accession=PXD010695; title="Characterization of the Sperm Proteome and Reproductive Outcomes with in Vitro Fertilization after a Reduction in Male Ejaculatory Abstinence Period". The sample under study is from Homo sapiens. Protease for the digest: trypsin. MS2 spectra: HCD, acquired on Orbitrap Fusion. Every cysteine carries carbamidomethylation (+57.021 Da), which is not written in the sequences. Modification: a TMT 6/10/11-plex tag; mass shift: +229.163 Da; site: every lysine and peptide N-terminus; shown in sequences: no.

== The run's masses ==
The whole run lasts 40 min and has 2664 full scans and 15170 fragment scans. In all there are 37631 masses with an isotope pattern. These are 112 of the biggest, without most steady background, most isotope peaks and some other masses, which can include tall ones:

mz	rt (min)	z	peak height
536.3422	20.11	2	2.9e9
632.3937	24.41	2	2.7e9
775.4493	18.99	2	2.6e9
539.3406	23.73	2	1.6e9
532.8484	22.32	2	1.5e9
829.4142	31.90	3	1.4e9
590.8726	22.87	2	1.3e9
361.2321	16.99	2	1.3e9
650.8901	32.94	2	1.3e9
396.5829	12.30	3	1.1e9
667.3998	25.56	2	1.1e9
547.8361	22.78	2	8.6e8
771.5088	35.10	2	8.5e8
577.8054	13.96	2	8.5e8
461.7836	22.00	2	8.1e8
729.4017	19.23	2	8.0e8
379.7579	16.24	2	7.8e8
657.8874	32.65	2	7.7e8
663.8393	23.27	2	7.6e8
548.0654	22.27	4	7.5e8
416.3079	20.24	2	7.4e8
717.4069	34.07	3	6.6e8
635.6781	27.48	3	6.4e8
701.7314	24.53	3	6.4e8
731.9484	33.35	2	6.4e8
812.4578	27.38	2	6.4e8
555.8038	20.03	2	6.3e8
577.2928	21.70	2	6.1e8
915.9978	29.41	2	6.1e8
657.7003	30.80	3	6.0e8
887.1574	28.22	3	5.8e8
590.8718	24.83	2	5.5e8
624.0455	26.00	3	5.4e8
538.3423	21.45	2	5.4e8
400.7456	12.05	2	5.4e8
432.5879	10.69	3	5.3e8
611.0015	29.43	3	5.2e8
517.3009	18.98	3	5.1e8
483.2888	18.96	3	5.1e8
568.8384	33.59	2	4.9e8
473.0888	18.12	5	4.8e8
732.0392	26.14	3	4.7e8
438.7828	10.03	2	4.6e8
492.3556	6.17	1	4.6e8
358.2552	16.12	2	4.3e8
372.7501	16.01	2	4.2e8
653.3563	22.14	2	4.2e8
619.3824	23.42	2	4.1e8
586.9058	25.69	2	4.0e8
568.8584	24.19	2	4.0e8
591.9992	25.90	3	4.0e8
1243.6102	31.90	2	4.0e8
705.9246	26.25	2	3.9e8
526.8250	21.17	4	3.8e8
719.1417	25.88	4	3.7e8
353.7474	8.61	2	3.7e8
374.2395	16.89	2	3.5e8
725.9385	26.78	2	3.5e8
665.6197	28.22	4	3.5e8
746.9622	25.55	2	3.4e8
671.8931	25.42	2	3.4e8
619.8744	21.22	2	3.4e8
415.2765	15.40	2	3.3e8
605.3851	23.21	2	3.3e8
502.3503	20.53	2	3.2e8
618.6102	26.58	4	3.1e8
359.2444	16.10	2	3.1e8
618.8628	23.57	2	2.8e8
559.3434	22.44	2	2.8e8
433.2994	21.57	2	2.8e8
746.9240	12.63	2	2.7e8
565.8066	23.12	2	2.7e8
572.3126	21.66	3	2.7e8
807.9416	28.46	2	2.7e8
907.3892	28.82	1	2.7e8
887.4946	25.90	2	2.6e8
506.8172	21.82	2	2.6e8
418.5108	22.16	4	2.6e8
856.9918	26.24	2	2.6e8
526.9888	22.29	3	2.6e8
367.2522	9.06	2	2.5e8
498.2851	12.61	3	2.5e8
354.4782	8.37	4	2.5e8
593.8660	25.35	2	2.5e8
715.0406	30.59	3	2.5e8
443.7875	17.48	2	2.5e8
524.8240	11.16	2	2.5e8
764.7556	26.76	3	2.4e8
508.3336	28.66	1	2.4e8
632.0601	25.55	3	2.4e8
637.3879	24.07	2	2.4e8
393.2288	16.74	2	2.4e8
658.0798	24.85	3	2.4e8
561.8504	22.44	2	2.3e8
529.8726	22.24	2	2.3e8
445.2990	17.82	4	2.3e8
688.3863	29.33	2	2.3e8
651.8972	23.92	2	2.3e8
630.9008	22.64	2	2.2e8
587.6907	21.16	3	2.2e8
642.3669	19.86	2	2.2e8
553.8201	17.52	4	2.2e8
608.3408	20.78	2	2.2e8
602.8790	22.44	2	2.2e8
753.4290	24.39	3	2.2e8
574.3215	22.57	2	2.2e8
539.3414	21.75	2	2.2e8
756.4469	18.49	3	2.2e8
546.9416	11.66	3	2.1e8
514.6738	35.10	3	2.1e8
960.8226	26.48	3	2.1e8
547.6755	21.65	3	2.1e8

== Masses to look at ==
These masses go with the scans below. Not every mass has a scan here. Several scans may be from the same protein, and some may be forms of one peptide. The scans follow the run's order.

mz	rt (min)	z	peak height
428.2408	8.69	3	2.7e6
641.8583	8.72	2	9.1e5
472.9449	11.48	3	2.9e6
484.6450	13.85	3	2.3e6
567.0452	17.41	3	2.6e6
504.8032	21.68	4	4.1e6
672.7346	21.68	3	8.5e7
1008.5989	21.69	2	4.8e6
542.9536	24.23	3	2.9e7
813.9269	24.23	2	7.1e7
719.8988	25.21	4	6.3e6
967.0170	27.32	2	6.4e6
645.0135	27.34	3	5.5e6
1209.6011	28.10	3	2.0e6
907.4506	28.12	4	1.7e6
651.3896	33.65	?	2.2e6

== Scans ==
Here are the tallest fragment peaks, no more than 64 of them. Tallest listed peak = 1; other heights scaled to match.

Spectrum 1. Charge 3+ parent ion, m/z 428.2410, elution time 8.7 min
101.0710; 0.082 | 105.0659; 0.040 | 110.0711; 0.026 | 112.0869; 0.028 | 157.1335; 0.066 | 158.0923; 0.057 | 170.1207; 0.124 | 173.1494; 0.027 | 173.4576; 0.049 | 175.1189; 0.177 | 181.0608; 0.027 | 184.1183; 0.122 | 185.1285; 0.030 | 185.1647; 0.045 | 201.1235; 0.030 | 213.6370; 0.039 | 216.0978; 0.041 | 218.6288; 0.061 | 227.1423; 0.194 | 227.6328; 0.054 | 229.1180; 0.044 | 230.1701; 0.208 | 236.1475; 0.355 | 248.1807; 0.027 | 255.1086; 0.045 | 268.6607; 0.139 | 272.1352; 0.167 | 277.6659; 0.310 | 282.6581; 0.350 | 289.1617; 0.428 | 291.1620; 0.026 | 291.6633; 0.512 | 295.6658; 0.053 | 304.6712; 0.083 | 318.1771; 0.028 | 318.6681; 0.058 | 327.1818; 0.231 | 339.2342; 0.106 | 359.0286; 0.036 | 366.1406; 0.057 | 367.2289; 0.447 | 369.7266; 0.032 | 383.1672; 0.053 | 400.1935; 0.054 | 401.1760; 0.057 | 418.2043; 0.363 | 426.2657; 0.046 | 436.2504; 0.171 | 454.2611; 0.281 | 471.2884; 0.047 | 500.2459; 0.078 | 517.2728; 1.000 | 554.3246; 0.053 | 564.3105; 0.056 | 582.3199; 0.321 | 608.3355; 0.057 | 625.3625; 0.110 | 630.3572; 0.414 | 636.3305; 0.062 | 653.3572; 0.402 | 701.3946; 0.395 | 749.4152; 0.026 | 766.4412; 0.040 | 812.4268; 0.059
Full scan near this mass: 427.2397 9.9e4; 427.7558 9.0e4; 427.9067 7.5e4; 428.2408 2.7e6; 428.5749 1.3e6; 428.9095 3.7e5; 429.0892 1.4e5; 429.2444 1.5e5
Annotated peaks: 175.12 = y1 | 289.16 = y2 | 418.20 = y3 | 517.27 = y4 | 630.36 = y5 | 701.39 = y6 | 367.23 = b1 | 184.12 = b1 2+ | 454.26 = b2 | 227.63 = b2 2+ | 582.32 = b3 | 291.66 = b3 2+ | 653.36 = b4 | 327.18 = b4 2+ | 766.44 = b5 | 158.09 = y1-NH3 | 272.14 = y2-NH3 | 400.19 = y3-H2O | 401.18 = y3-NH3 | 500.25 = y4-NH3 | 812.43 = y7-NH3 | 436.25 = b2-H2O | 218.63 = b2-H2O 2+ | 564.31 = b3-H2O | 282.66 = b3-H2O 2+ | 636.33 = b4-NH3 | 318.18 = b4-H2O 2+ | 318.67 = b4-NH3 2+ | 749.42 = b5-NH3 | 339.23 = a1 | 426.27 = a2 | 554.32 = a3 | 625.36 = a4 | 157.13 = internal AI-CO | 185.13 = internal AI | 201.12 = internal VE-CO | 216.10 = internal SQ | 229.12 = internal VE | 101.07 = immonium Q | 110.07 = immonium H | 112.09 = immonium R-NH3 | 230.17 = intact tag
Suggested sequence: HSQAIVENR [firm, 99%]
From: Putative aspartate aminotransferase, cytoplasmic 2 (GOT1L1, Q8NHS2)

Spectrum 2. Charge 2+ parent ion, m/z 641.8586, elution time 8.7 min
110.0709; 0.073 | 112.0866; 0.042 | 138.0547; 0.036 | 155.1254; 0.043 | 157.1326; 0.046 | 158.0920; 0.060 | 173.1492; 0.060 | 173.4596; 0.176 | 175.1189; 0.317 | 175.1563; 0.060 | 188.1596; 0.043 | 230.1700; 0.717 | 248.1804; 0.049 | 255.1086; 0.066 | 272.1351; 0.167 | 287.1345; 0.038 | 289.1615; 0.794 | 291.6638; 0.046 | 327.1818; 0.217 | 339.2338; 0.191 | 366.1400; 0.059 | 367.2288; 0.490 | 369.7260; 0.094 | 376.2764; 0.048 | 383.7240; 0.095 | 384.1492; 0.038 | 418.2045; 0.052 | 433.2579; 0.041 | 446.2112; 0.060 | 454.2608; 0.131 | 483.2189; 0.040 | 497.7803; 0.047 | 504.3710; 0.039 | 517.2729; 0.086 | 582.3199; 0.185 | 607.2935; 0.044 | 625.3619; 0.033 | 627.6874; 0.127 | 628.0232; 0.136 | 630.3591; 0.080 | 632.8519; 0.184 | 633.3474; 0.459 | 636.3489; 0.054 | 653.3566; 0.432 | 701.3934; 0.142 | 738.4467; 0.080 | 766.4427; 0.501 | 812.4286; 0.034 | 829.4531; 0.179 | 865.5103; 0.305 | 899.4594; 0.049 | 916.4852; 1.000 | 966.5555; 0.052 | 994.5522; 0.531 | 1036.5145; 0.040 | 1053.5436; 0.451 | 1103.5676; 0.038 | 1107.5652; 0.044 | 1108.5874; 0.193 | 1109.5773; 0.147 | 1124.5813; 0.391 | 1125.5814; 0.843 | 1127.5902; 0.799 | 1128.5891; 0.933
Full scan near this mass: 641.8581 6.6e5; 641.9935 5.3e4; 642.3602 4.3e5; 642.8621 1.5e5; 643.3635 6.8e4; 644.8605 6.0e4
Same neutral mass as scan 1, in a different charge state and at about the same time. The peaks in common include scan 1's b4 2+, b5, y1, y2, y3, y4, y5 and y6.
Annotated peaks: 175.12 = y1 | 289.16 = y2 | 418.20 = y3 | 517.27 = y4 | 630.36 = y5 | 701.39 = y6 | 829.45 = y7 | 916.49 = y8 | 367.23 = b1 | 454.26 = b2 | 582.32 = b3 | 653.36 = b4 | 327.18 = b4 2+ | 766.44 = b5 | 383.72 = b5 2+ | 865.51 = b6 | 433.26 = b6 2+ | 994.55 = b7 | 497.78 = b7 2+ | 1108.59 = b8 | 158.09 = y1-NH3 | 272.14 = y2-NH3 | 812.43 = y7-NH3 | 899.46 = y8-NH3 | 339.23 = a1 | 625.36 = a4 | 738.45 = a5 | 966.56 = a7 | 632.85 = p-H2O 2+ | 633.35 = p-NH3 2+ | 287.13 = internal SQA | 110.07 = immonium H | 112.09 = immonium R-NH3 | 230.17 = intact tag
Suggested sequence: HSQAIVENR [firm, 99%]
From: Putative aspartate aminotransferase, cytoplasmic 2 (GOT1L1, Q8NHS2)

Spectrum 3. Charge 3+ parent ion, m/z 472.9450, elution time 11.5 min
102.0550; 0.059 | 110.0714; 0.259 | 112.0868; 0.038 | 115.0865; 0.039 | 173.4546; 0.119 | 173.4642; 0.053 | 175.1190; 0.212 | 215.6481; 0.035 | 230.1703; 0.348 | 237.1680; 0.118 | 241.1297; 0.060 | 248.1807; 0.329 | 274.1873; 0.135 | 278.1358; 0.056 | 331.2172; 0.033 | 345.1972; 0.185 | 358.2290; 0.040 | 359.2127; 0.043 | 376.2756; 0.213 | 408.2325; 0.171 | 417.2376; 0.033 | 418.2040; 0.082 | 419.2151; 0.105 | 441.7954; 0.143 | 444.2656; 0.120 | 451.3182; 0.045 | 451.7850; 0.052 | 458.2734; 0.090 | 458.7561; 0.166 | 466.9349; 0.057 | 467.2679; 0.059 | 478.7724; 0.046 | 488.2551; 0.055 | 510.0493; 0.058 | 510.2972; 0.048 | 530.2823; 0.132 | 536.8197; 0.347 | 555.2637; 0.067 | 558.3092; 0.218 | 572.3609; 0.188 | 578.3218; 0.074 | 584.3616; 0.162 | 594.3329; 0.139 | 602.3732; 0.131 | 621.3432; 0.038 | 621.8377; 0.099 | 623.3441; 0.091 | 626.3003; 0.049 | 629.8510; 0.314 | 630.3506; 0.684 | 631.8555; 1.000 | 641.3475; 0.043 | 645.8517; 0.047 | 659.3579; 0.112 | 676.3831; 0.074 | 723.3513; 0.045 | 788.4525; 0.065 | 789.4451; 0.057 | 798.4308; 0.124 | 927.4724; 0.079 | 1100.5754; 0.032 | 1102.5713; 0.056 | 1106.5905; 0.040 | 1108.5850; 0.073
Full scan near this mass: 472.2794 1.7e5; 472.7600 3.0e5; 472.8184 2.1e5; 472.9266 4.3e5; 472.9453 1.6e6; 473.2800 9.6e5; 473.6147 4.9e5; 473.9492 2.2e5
Annotated peaks: 376.28 = y1 | 237.17 = y2 2+ | 602.37 = y3 | 536.82 = y7 2+ | 345.20 = b1 | 444.27 = b2 | 558.31 = b3 | 659.36 = b4 | 408.23 = b5 2+ | 584.36 = y3-H2O | 478.77 = y6-NH3 2+ | 641.35 = b4-H2O | 798.43 = b5-NH3 | 927.47 = b6-NH3 | 467.27 = p-NH3 3+ | 102.06 = immonium E | 112.09 = immonium R-NH3 | 230.17 = intact tag
Suggested sequence: DVNTREPK [firm, 99%]
From: Serine/threonine-protein phosphatase 6 catalytic subunit (PPP6C, O00743)

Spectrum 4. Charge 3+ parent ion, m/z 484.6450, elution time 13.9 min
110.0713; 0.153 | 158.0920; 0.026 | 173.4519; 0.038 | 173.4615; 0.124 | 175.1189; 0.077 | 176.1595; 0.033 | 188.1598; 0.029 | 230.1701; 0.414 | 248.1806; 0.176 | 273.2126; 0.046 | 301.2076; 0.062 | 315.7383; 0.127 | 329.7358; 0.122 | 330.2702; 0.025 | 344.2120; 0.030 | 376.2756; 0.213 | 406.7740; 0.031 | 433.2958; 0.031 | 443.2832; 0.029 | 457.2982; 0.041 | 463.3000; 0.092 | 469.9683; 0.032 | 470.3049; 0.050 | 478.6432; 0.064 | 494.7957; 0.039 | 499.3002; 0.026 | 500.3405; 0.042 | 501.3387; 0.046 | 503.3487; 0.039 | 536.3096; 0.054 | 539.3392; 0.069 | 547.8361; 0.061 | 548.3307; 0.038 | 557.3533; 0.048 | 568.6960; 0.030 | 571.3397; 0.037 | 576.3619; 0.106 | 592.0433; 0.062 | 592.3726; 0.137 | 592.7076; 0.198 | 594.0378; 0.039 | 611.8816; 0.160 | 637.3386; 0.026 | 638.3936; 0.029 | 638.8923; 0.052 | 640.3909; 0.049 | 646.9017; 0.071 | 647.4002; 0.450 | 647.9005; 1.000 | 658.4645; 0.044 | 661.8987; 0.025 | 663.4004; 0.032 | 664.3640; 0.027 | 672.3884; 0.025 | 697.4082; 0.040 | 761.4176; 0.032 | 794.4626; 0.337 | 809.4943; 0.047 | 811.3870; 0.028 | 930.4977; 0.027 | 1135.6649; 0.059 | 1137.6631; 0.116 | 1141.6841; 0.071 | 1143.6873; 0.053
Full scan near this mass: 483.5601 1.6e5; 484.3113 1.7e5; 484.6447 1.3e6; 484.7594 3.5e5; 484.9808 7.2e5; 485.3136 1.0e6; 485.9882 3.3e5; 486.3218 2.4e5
Annotated peaks: 376.28 = y1 | 539.34 = y2 | 640.39 = y3 | 697.41 = y4 | 794.46 = y5 | 576.36 = y6 2+ | 301.21 = b1 | 658.46 = b2 | 329.74 = b2 2+ | 406.77 = b4 2+ | 457.30 = b5 2+ | 273.21 = a1 | 478.64 = p-H2O 3+ | 230.17 = intact tag
Suggested sequence: AKPGTYK [firm, 99%]
From: BOS complex subunit NOMO1 (NOMO1, Q15155) (or a close relative)

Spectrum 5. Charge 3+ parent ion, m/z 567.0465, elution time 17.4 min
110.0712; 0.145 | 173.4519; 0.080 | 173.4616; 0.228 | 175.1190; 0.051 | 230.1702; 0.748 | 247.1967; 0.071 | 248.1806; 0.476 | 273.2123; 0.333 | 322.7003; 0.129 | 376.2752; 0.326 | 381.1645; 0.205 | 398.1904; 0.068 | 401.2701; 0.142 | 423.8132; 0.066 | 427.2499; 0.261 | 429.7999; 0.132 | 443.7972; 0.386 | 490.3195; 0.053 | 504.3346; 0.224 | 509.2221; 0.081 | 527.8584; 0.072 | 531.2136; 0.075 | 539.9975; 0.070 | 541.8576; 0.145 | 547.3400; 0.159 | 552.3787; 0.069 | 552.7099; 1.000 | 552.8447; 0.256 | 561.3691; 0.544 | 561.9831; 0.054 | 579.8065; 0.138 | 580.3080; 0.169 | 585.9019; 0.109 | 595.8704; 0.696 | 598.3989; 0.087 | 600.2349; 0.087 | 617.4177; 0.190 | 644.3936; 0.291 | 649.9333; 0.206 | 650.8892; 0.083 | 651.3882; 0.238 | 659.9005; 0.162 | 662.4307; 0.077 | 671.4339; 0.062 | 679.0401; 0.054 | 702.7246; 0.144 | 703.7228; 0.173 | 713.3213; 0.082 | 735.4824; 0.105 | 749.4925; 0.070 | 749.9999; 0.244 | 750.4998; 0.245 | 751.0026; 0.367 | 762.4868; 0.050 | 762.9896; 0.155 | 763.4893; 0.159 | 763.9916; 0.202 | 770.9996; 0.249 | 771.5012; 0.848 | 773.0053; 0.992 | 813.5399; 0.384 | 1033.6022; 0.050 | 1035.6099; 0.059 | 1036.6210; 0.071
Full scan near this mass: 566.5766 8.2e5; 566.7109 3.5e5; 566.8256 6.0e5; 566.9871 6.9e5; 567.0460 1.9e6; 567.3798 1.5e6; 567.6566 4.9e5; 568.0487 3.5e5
Annotated peaks: nothing assigned
Suggested sequence: unassigned

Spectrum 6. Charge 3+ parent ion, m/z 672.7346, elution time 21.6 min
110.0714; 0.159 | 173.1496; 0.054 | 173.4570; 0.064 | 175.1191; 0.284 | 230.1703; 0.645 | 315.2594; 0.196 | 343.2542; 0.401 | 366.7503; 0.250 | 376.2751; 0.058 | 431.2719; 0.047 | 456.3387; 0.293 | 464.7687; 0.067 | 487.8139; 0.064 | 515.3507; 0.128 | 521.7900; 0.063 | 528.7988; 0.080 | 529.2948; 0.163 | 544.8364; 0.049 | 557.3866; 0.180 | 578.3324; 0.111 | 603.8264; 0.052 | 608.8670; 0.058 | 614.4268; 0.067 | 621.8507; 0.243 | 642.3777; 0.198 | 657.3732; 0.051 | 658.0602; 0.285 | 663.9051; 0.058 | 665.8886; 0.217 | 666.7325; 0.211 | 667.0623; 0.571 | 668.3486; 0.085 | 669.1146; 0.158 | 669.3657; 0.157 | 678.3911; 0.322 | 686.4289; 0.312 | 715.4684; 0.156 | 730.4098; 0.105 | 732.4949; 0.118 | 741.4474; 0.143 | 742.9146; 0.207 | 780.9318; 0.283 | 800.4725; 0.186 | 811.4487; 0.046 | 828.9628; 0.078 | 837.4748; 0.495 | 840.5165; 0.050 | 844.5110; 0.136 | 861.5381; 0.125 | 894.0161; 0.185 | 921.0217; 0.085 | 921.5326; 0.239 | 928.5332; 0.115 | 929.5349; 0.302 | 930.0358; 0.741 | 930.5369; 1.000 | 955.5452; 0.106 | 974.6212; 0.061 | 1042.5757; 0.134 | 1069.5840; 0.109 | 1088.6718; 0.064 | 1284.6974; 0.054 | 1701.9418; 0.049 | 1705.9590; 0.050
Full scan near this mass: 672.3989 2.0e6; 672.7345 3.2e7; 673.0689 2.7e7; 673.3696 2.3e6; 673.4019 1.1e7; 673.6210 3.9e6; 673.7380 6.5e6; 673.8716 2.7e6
Annotated peaks: 175.12 = y1 | 732.49 = y4 | 366.75 = y4 2+ | 861.54 = y5 | 431.27 = y5 2+ | 974.62 = y6 | 487.81 = y6 2+ | 1088.67 = y7 | 544.84 = y7 2+ | 608.87 = y8 2+ | 665.89 = y9 2+ | 730.41 = y10 2+ | 780.93 = y11 2+ | 837.47 = y12 2+ | 343.25 = b1 | 456.34 = b2 | 557.39 = b3 | 686.43 = b4 | 800.47 = b5 | 928.53 = b6 | 1042.58 = b7 | 1284.70 = b9 | 515.35 = y2-NH3 | 715.47 = y4-NH3 | 844.51 = y5-NH3 | 657.37 = y9-NH3 2+ | 828.96 = y12-NH3 2+ | 315.26 = a1 | 666.73 = p-H2O 3+ | 667.06 = p-NH3 3+ | 230.17 = intact tag
Suggested sequence: LLTENQNLETVKR [firm, 99%]
From: Tektin-5 (TEKT5, Q96M29)

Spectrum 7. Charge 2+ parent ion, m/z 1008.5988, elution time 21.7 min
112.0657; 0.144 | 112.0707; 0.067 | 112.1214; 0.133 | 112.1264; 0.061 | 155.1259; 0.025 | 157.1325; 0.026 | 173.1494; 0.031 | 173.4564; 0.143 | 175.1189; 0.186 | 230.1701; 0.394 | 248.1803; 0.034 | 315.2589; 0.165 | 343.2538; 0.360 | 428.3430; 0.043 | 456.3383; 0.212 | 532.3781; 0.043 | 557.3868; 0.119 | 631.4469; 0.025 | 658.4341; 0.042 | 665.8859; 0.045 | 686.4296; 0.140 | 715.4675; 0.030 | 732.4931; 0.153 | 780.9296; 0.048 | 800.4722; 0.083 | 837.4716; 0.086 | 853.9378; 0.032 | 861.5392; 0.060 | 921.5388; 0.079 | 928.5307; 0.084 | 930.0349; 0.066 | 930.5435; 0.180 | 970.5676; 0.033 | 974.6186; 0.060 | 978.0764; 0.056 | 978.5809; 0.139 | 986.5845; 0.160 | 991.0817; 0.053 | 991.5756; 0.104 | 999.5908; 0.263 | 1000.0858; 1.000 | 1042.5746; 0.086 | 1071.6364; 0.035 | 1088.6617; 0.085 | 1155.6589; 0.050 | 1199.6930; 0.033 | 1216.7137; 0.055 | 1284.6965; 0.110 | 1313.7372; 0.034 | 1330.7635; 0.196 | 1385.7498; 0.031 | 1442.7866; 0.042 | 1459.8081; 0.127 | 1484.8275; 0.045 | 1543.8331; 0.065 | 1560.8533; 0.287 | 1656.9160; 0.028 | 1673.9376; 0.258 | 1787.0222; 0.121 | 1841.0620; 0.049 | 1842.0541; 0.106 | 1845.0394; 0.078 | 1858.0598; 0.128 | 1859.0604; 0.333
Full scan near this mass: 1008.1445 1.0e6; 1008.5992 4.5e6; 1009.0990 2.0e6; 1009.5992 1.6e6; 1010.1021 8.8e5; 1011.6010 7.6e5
Same neutral mass as scan 6, in a different charge state and at about the same time. Recurring here: that scan's y1, y4, y5, y6, y7, y9 2+, y11 2+ and y12 2+.
Annotated peaks: 175.12 = y1 | 532.38 = y2 | 631.45 = y3 | 732.49 = y4 | 861.54 = y5 | 974.62 = y6 | 1088.66 = y7 | 1216.71 = y8 | 1330.76 = y9 | 665.89 = y9 2+ | 1459.81 = y10 | 1560.85 = y11 | 780.93 = y11 2+ | 1673.94 = y12 | 837.47 = y12 2+ | 343.25 = b1 | 456.34 = b2 | 557.39 = b3 | 686.43 = b4 | 800.47 = b5 | 928.53 = b6 | 1042.57 = b7 | 1155.66 = b8 | 1284.70 = b9 | 1385.75 = b10 | 1484.83 = b11 | 921.54 = b12 2+ | 715.47 = y4-NH3 | 1071.64 = y7-NH3 | 1199.69 = y8-NH3 | 1313.74 = y9-NH3 | 1442.79 = y10-NH3 | 1543.83 = y11-NH3 | 1656.92 = y12-NH3 | 315.26 = a1 | 428.34 = a2 | 658.43 = a4 | 999.59 = p-H2O 2+ | 1000.09 = p-NH3 2+ | 230.17 = intact tag
Suggested sequence: LLTENQNLETVKR [firm, 99%]
From: Tektin-5 (TEKT5, Q96M29)

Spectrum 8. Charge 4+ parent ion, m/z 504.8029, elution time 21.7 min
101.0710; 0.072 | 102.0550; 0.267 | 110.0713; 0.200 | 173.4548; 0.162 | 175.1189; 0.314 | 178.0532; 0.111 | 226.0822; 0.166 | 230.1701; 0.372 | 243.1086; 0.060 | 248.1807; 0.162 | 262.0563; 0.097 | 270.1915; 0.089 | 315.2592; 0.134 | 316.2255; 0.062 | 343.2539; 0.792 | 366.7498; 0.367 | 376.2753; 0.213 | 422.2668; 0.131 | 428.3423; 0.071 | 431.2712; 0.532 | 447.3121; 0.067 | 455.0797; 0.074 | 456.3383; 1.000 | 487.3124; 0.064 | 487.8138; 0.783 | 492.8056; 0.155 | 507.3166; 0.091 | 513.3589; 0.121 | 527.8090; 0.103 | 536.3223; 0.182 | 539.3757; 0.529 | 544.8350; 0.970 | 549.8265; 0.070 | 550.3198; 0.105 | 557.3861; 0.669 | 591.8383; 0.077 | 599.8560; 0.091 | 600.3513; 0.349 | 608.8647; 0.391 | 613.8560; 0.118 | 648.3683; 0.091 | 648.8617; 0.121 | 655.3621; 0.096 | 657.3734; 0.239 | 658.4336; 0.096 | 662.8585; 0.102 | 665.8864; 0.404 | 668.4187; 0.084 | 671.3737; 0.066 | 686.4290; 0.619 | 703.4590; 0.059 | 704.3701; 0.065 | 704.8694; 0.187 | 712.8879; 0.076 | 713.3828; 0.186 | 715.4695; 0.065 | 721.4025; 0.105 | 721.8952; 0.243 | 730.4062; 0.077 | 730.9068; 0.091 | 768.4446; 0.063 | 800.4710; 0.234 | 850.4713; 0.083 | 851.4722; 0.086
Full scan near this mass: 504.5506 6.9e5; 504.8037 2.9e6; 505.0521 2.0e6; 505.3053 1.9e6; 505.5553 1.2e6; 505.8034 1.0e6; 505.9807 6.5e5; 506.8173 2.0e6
The same neutral mass as scan 6, at another charge and at about the same time. Recurring here: scan 6's y1, y4 2+, y5 2+, y6 2+, y7 2+, y8 2+, y9 2+ and y10 2+.
Annotated peaks: 175.12 = y1 | 316.23 = y3 2+ | 366.75 = y4 2+ | 431.27 = y5 2+ | 487.81 = y6 2+ | 544.84 = y7 2+ | 608.86 = y8 2+ | 665.89 = y9 2+ | 730.41 = y10 2+ | 343.25 = b1 | 456.34 = b2 | 557.39 = b3 | 686.43 = b4 | 800.47 = b5 | 715.47 = y4-NH3 | 422.27 = y5-H2O 2+ | 536.32 = y7-NH3 2+ | 599.86 = y8-H2O 2+ | 600.35 = y8-NH3 2+ | 657.37 = y9-NH3 2+ | 721.40 = y10-H2O 2+ | 721.90 = y10-NH3 2+ | 539.38 = b3-H2O | 668.42 = b4-H2O | 315.26 = a1 | 428.34 = a2 | 658.43 = a4 | 243.11 = internal NQ | 101.07 = immonium Q | 102.06 = immonium E | 230.17 = intact tag | 730.91 = y10 2+ M+1
Suggested sequence: LLTENQNLETVKR [firm, 99%]
From: Tektin-5 (TEKT5, Q96M29)

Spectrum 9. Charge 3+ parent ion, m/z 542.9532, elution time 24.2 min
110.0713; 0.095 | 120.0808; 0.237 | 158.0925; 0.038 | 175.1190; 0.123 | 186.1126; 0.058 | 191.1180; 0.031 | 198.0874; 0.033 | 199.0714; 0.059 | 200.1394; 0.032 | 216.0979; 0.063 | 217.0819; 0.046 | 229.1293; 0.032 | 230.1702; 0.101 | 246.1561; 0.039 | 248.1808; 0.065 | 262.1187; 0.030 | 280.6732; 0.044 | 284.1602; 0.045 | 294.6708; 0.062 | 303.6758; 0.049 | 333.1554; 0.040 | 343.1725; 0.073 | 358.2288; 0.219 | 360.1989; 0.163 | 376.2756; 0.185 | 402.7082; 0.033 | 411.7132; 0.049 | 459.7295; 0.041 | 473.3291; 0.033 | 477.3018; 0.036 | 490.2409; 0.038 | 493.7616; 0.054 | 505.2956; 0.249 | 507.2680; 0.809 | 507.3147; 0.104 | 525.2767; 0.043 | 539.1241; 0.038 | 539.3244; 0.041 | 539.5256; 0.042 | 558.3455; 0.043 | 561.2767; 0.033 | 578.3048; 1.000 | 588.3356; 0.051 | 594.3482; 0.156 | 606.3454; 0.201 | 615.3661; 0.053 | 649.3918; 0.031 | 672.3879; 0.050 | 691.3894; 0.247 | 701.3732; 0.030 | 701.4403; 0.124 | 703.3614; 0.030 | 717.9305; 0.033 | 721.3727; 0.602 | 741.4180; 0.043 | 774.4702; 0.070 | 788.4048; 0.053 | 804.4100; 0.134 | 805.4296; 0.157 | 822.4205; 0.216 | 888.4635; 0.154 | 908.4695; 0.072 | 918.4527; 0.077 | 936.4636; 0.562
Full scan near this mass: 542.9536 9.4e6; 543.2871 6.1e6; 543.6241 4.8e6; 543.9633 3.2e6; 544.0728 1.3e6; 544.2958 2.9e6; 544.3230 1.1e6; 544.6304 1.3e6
Annotated peaks: 175.12 = y1 | 246.16 = y2 | 360.20 = y3 | 507.27 = y4 | 578.30 = y5 | 691.39 = y6 | 805.43 = y7 | 358.23 = b1 | 505.30 = b2 | 606.35 = b3 | 721.37 = b4 | 822.42 = b5 | 936.46 = b6 | 158.09 = y1-NH3 | 229.13 = y2-NH3 | 343.17 = y3-NH3 | 490.24 = y4-NH3 | 561.28 = y5-NH3 | 788.40 = y7-NH3 | 888.46 = y8-H2O | 588.34 = b3-H2O | 703.36 = b4-H2O | 804.41 = b5-H2O | 918.45 = b6-H2O | 477.30 = a2 | 908.47 = a6 | 198.09 = internal TN-H2O | 199.07 = internal TD-H2O | 216.10 = internal TN | 217.08 = internal TD | 262.12 = internal FN | 333.16 = internal AFN | 120.08 = immonium F | 230.17 = intact tag
Suggested sequence: QFTDTNLAFNAR [firm, 99%]
From: Tektin-5 (TEKT5, Q96M29)

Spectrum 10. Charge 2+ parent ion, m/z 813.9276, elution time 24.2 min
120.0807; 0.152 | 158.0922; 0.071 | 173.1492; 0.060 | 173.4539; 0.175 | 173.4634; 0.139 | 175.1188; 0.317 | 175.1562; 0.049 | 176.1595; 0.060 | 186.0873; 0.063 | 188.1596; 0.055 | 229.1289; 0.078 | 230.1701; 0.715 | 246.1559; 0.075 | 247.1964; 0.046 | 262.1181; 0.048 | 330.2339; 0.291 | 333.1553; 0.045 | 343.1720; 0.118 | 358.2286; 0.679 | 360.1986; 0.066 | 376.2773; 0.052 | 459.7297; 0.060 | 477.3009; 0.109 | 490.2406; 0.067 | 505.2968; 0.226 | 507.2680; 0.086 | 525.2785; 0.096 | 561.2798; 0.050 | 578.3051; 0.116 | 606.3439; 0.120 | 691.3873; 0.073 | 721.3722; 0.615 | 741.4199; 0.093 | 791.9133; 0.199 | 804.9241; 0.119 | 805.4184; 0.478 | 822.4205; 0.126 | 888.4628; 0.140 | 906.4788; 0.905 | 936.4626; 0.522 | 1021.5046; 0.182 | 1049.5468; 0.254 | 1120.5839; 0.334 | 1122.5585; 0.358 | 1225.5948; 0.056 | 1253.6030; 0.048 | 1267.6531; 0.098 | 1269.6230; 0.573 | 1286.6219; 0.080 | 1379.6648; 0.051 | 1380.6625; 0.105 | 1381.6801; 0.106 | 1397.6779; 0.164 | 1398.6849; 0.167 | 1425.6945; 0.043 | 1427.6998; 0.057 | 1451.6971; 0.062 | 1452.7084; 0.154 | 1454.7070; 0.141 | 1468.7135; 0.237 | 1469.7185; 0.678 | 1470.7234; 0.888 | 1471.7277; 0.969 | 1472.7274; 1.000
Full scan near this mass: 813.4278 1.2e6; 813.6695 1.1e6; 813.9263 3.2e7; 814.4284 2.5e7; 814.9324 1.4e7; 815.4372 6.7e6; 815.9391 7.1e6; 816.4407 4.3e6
Same neutral mass as scan 9, in a different charge state and at about the same time. The peaks in common include that scan's b5, b6, y1, y2, y3, y4, y5 and y6.
Annotated peaks: 175.12 = y1 | 246.16 = y2 | 360.20 = y3 | 507.27 = y4 | 578.31 = y5 | 691.39 = y6 | 906.48 = y8 | 1021.50 = y9 | 1122.56 = y10 | 1269.62 = y11 | 358.23 = b1 | 505.30 = b2 | 606.34 = b3 | 721.37 = b4 | 822.42 = b5 | 936.46 = b6 | 1049.55 = b7 | 1120.58 = b8 | 1267.65 = b9 | 158.09 = y1-NH3 | 229.13 = y2-NH3 | 343.17 = y3-NH3 | 490.24 = y4-NH3 | 561.28 = y5-NH3 | 888.46 = y8-H2O | 330.23 = a1 | 477.30 = a2 | 804.92 = p-H2O 2+ | 186.09 = internal NA | 262.12 = internal FN | 333.16 = internal AFN | 120.08 = immonium F | 230.17 = intact tag
Suggested sequence: QFTDTNLAFNAR [firm, 99%]
From: Tektin-5 (TEKT5, Q96M29)

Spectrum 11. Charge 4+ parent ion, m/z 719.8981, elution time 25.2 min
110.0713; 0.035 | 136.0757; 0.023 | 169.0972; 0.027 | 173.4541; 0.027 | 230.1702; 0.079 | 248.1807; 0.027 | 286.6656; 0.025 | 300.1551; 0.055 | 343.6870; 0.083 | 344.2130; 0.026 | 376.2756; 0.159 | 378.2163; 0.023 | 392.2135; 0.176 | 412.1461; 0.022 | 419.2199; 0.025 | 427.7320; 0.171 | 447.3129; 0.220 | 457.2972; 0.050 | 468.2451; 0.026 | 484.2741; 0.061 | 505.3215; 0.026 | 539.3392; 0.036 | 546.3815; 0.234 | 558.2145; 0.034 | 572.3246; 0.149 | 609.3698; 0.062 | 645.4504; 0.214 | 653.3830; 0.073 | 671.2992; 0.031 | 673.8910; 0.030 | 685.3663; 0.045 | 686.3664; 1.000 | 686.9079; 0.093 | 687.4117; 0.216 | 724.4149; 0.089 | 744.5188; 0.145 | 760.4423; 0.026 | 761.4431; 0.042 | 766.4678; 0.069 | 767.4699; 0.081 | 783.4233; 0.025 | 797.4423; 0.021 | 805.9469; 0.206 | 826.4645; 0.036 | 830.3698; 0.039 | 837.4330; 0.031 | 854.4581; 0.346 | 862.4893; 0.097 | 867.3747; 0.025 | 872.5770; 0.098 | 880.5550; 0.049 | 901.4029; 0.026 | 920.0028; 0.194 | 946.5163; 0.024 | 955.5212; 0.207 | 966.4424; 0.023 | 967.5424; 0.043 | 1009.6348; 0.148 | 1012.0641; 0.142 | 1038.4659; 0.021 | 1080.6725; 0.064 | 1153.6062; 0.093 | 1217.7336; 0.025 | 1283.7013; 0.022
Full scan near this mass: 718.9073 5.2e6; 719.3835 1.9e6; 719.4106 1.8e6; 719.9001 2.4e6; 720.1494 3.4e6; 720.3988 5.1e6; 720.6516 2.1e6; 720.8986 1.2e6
Annotated peaks: 376.28 = y1 | 447.31 = y2 | 546.38 = y3 | 645.45 = y4 | 744.52 = y5 | 872.58 = y6 | 1009.63 = y7 | 505.32 = y7 2+ | 1080.67 = y8 | 1217.73 = y9 | 609.37 = y9 2+ | 673.89 = y10 2+ | 724.41 = y11 2+ | 805.95 = y12 2+ | 862.49 = y13 2+ | 920.00 = y14 2+ | 955.52 = y15 2+ | 1012.06 = y16 2+ | 344.21 = b1 | 457.30 = b2 | 572.32 = b3 | 686.37 = b4 | 783.42 = b5 | 854.46 = b6 | 967.54 = b7 | 1153.61 = b9 | 946.52 = y15-H2O 2+ | 837.43 = b6-NH3 | 826.46 = a6 | 169.10 = internal PA | 300.16 = internal LAD | 468.25 = internal PALAD | 110.07 = immonium H | 136.08 = immonium Y | 230.17 = intact tag
Suggested sequence: NIDNPALADIYTEHAHQVVVAK [firm, 99%]
From: WD repeat-containing protein 1 (WDR1, O75083)

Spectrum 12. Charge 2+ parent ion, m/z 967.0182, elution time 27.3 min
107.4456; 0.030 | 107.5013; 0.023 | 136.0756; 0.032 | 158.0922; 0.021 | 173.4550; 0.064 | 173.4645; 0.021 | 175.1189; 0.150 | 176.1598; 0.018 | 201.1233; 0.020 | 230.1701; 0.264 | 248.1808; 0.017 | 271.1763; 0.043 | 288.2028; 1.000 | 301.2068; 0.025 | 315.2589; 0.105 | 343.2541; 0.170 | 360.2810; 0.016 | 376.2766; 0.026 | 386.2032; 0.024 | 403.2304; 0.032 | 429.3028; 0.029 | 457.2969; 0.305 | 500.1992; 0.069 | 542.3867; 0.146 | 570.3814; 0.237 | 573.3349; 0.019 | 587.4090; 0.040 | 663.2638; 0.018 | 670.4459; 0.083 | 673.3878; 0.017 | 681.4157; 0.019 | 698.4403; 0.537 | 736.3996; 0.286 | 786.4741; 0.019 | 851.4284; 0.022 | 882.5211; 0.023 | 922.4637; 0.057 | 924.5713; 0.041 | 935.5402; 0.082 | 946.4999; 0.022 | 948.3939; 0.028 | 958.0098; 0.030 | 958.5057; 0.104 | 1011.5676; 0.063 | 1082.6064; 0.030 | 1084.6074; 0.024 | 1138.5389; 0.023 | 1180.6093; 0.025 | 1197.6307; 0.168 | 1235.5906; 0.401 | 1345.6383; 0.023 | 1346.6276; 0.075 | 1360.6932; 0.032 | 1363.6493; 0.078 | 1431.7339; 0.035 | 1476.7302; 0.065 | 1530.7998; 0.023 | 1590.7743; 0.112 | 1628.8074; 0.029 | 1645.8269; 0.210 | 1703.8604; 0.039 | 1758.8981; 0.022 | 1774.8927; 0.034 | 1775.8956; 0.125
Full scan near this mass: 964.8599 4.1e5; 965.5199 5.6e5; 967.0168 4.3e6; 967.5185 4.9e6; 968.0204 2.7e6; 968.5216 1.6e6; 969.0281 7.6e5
Annotated peaks: 175.12 = y1 | 288.20 = y2 | 403.23 = y3 | 573.33 = y5 | 736.40 = y6 | 851.43 = y7 | 922.46 = y8 | 1138.54 = y10 | 1235.59 = y11 | 1363.65 = y12 | 1476.73 = y13 | 1590.77 = y14 | 343.25 = b1 | 457.30 = b2 | 570.38 = b3 | 698.44 = b4 | 882.52 = b6 | 1011.57 = b7 | 1082.61 = b8 | 1197.63 = b9 | 1360.69 = b10 | 1431.73 = b11 | 1530.80 = b12 | 1645.83 = b13 | 1758.90 = b14 | 158.09 = y1-NH3 | 271.18 = y2-NH3 | 386.20 = y3-NH3 | 1345.64 = y12-H2O | 1346.63 = y12-NH3 | 681.42 = b4-NH3 | 1180.61 = b9-NH3 | 1628.81 = b13-NH3 | 315.26 = a1 | 429.30 = a2 | 542.39 = a3 | 670.45 = a4 | 958.01 = p-H2O 2+ | 958.51 = p-NH3 2+ | 500.20 = internal PSEAD | 663.26 = internal PSEADY | 136.08 = immonium Y | 230.17 = intact tag
Suggested sequence: LNIQPSEADYAVDIR [firm, 99%]
From: UDP-glucose:glycoprotein glucosyltransferase 1 (UGGT1, Q9NYU2)

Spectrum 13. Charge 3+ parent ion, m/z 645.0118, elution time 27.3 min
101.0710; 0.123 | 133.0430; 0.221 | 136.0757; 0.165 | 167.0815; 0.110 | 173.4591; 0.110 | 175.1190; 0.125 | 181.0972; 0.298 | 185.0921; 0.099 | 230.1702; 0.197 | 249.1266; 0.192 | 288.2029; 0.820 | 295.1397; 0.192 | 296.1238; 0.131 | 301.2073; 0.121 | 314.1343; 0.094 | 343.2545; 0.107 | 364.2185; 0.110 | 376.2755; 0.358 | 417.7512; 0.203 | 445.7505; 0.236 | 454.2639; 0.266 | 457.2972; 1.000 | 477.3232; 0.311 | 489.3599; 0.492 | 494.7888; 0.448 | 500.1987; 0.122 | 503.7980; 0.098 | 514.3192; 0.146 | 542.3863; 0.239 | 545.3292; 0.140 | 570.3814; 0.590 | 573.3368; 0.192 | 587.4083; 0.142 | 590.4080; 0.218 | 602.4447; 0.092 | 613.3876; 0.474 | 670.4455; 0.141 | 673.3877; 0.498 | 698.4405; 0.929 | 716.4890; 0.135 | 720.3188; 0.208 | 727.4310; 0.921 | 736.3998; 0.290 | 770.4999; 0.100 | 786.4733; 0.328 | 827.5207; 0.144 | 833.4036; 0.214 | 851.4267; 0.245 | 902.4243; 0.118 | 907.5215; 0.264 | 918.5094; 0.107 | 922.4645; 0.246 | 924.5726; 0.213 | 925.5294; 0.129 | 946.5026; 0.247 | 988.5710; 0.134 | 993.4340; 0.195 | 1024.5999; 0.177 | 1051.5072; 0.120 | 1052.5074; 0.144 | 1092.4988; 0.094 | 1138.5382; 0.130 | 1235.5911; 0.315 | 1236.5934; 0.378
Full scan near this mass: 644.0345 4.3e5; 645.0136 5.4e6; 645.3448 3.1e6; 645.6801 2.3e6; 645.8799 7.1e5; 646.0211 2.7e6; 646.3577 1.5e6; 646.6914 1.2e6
The same neutral mass as scan 12, at another charge and at about the same time. The peaks in common include that scan's y1, y2, y5, y6, y7, y8, y10 and y11.
Annotated peaks: 175.12 = y1 | 288.20 = y2 | 573.34 = y5 | 736.40 = y6 | 851.43 = y7 | 922.46 = y8 | 1051.51 = y9 | 1138.54 = y10 | 1235.59 = y11 | 343.25 = b1 | 457.30 = b2 | 570.38 = b3 | 698.44 = b4 | 542.39 = a3 | 670.45 = a4 | 296.12 = internal PSE-H2O | 314.13 = internal PSE | 500.20 = internal PSEAD | 101.07 = immonium Q | 136.08 = immonium Y | 230.17 = intact tag | 1052.51 = y9 M+1 | 1236.59 = y11 M+1
Suggested sequence: LNIQPSEADYAVDIR [firm, 99%]
From: UDP-glucose:glycoprotein glucosyltransferase 1 (UGGT1, Q9NYU2)

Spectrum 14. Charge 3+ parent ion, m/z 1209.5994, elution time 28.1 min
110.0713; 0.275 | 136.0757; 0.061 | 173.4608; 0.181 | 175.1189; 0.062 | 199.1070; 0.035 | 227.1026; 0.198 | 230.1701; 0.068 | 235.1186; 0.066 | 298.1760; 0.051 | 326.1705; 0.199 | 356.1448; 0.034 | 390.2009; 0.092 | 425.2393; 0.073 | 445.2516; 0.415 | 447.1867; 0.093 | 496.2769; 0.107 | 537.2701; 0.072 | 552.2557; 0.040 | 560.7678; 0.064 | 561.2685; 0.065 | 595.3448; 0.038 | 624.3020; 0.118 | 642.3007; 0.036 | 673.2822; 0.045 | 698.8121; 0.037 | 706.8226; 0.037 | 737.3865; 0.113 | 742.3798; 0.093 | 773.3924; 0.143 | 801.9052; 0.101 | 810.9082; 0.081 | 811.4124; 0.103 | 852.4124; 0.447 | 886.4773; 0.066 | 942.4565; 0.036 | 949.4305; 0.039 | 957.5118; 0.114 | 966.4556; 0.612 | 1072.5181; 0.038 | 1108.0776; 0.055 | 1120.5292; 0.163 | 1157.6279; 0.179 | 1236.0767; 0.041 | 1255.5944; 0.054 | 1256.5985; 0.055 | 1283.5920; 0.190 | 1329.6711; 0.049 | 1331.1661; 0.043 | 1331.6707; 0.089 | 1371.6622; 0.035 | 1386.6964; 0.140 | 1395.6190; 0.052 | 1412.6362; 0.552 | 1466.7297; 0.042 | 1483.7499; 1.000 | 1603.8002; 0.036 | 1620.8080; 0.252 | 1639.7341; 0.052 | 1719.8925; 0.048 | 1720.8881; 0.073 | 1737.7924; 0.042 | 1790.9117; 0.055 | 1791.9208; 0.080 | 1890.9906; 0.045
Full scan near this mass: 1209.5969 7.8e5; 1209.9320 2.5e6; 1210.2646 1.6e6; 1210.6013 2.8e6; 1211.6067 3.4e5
Annotated peaks: 175.12 = y1 | 445.25 = y4 | 773.39 = y8 | 886.48 = y9 | 957.51 = y10 | 1157.63 = y12 | 1329.67 = y14 | 1386.70 = y15 | 1483.75 = y16 | 742.38 = y16 2+ | 1620.81 = y17 | 810.91 = y17 2+ | 1719.89 = y18 | 1790.91 = y19 | 1108.08 = y23 2+ | 1331.17 = y27 2+ | 390.20 = b1 | 537.27 = b2 | 624.30 = b3 | 737.39 = b4 | 852.41 = b5 | 966.46 = b6 | 1120.53 = b8 | 1283.59 = b9 | 1412.64 = b10 | 1737.79 = b13 | 1072.52 = b17 2+ | 1466.73 = y16-NH3 | 801.91 = y17-H2O 2+ | 949.43 = b6-NH3 | 1395.62 = b10-NH3 | 1255.59 = a9 | 199.11 = internal EP-CO | 227.10 = internal EP | 235.12 = internal HP | 326.17 = internal PEV | 356.14 = internal EPE | 425.24 = internal PEVV | 447.19 = internal PGYE | 496.28 = internal PEVVA | 595.34 = internal PEVVAV | 673.28 = internal PGYEPE | 110.07 = immonium H | 136.08 = immonium Y | 230.17 = intact tag | 811.41 = y17 2+ M+1 | 1256.60 = a9 M+1 | 1331.67 = y27 2+ M+1 | 1720.89 = y18 M+1 | 1791.92 = y19 M+1
Suggested sequence: CFSIDNPGYEPEVVAVHPGGDTVAIGGVDGNVR [firm, 99%]
From: WD repeat-containing protein 1 (WDR1, O75083)

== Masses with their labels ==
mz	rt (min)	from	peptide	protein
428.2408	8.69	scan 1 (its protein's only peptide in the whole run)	HSQAIVENR	GOT1L1 (rests on one peptide)
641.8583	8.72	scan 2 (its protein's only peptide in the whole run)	HSQAIVENR	GOT1L1 (rests on one peptide)
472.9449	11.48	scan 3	DVNTREPK	PPP6C
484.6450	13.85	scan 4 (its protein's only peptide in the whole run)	AKPGTYK	NOMO1 (or a close relative) (rests on one peptide)
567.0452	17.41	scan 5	no label	-
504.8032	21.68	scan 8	LLTENQNLETVKR	TEKT5
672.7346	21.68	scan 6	LLTENQNLETVKR	TEKT5
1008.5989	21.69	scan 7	LLTENQNLETVKR	TEKT5
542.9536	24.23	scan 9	QFTDTNLAFNAR	TEKT5
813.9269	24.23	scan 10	QFTDTNLAFNAR	TEKT5
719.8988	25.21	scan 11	NIDNPALADIYTEHAHQVVVAK	WDR1
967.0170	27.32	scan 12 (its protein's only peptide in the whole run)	LNIQPSEADYAVDIR	UGGT1 (rests on one peptide)
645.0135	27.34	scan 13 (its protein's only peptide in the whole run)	LNIQPSEADYAVDIR	UGGT1 (rests on one peptide)
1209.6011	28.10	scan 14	CFSIDNPGYEPEVVAVHPGGDTVAIGGVDGNVR	WDR1
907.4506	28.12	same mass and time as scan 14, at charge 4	CFSIDNPGYEPEVVAVHPGGDTVAIGGVDGNVR	WDR1
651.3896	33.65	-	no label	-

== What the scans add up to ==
- Scans 6, 7, 8, 9 and 10: 2 peptides of Tektin-5 (TEKT5, Q96M29). These scans cover residues 162-174 and 334-345 of its 485 residues.
- Scans 11 and 14: 2 peptides of WD repeat-containing protein 1 (WDR1, O75083). These scans cover residues 44-65 and 438-470 of its 606 residues.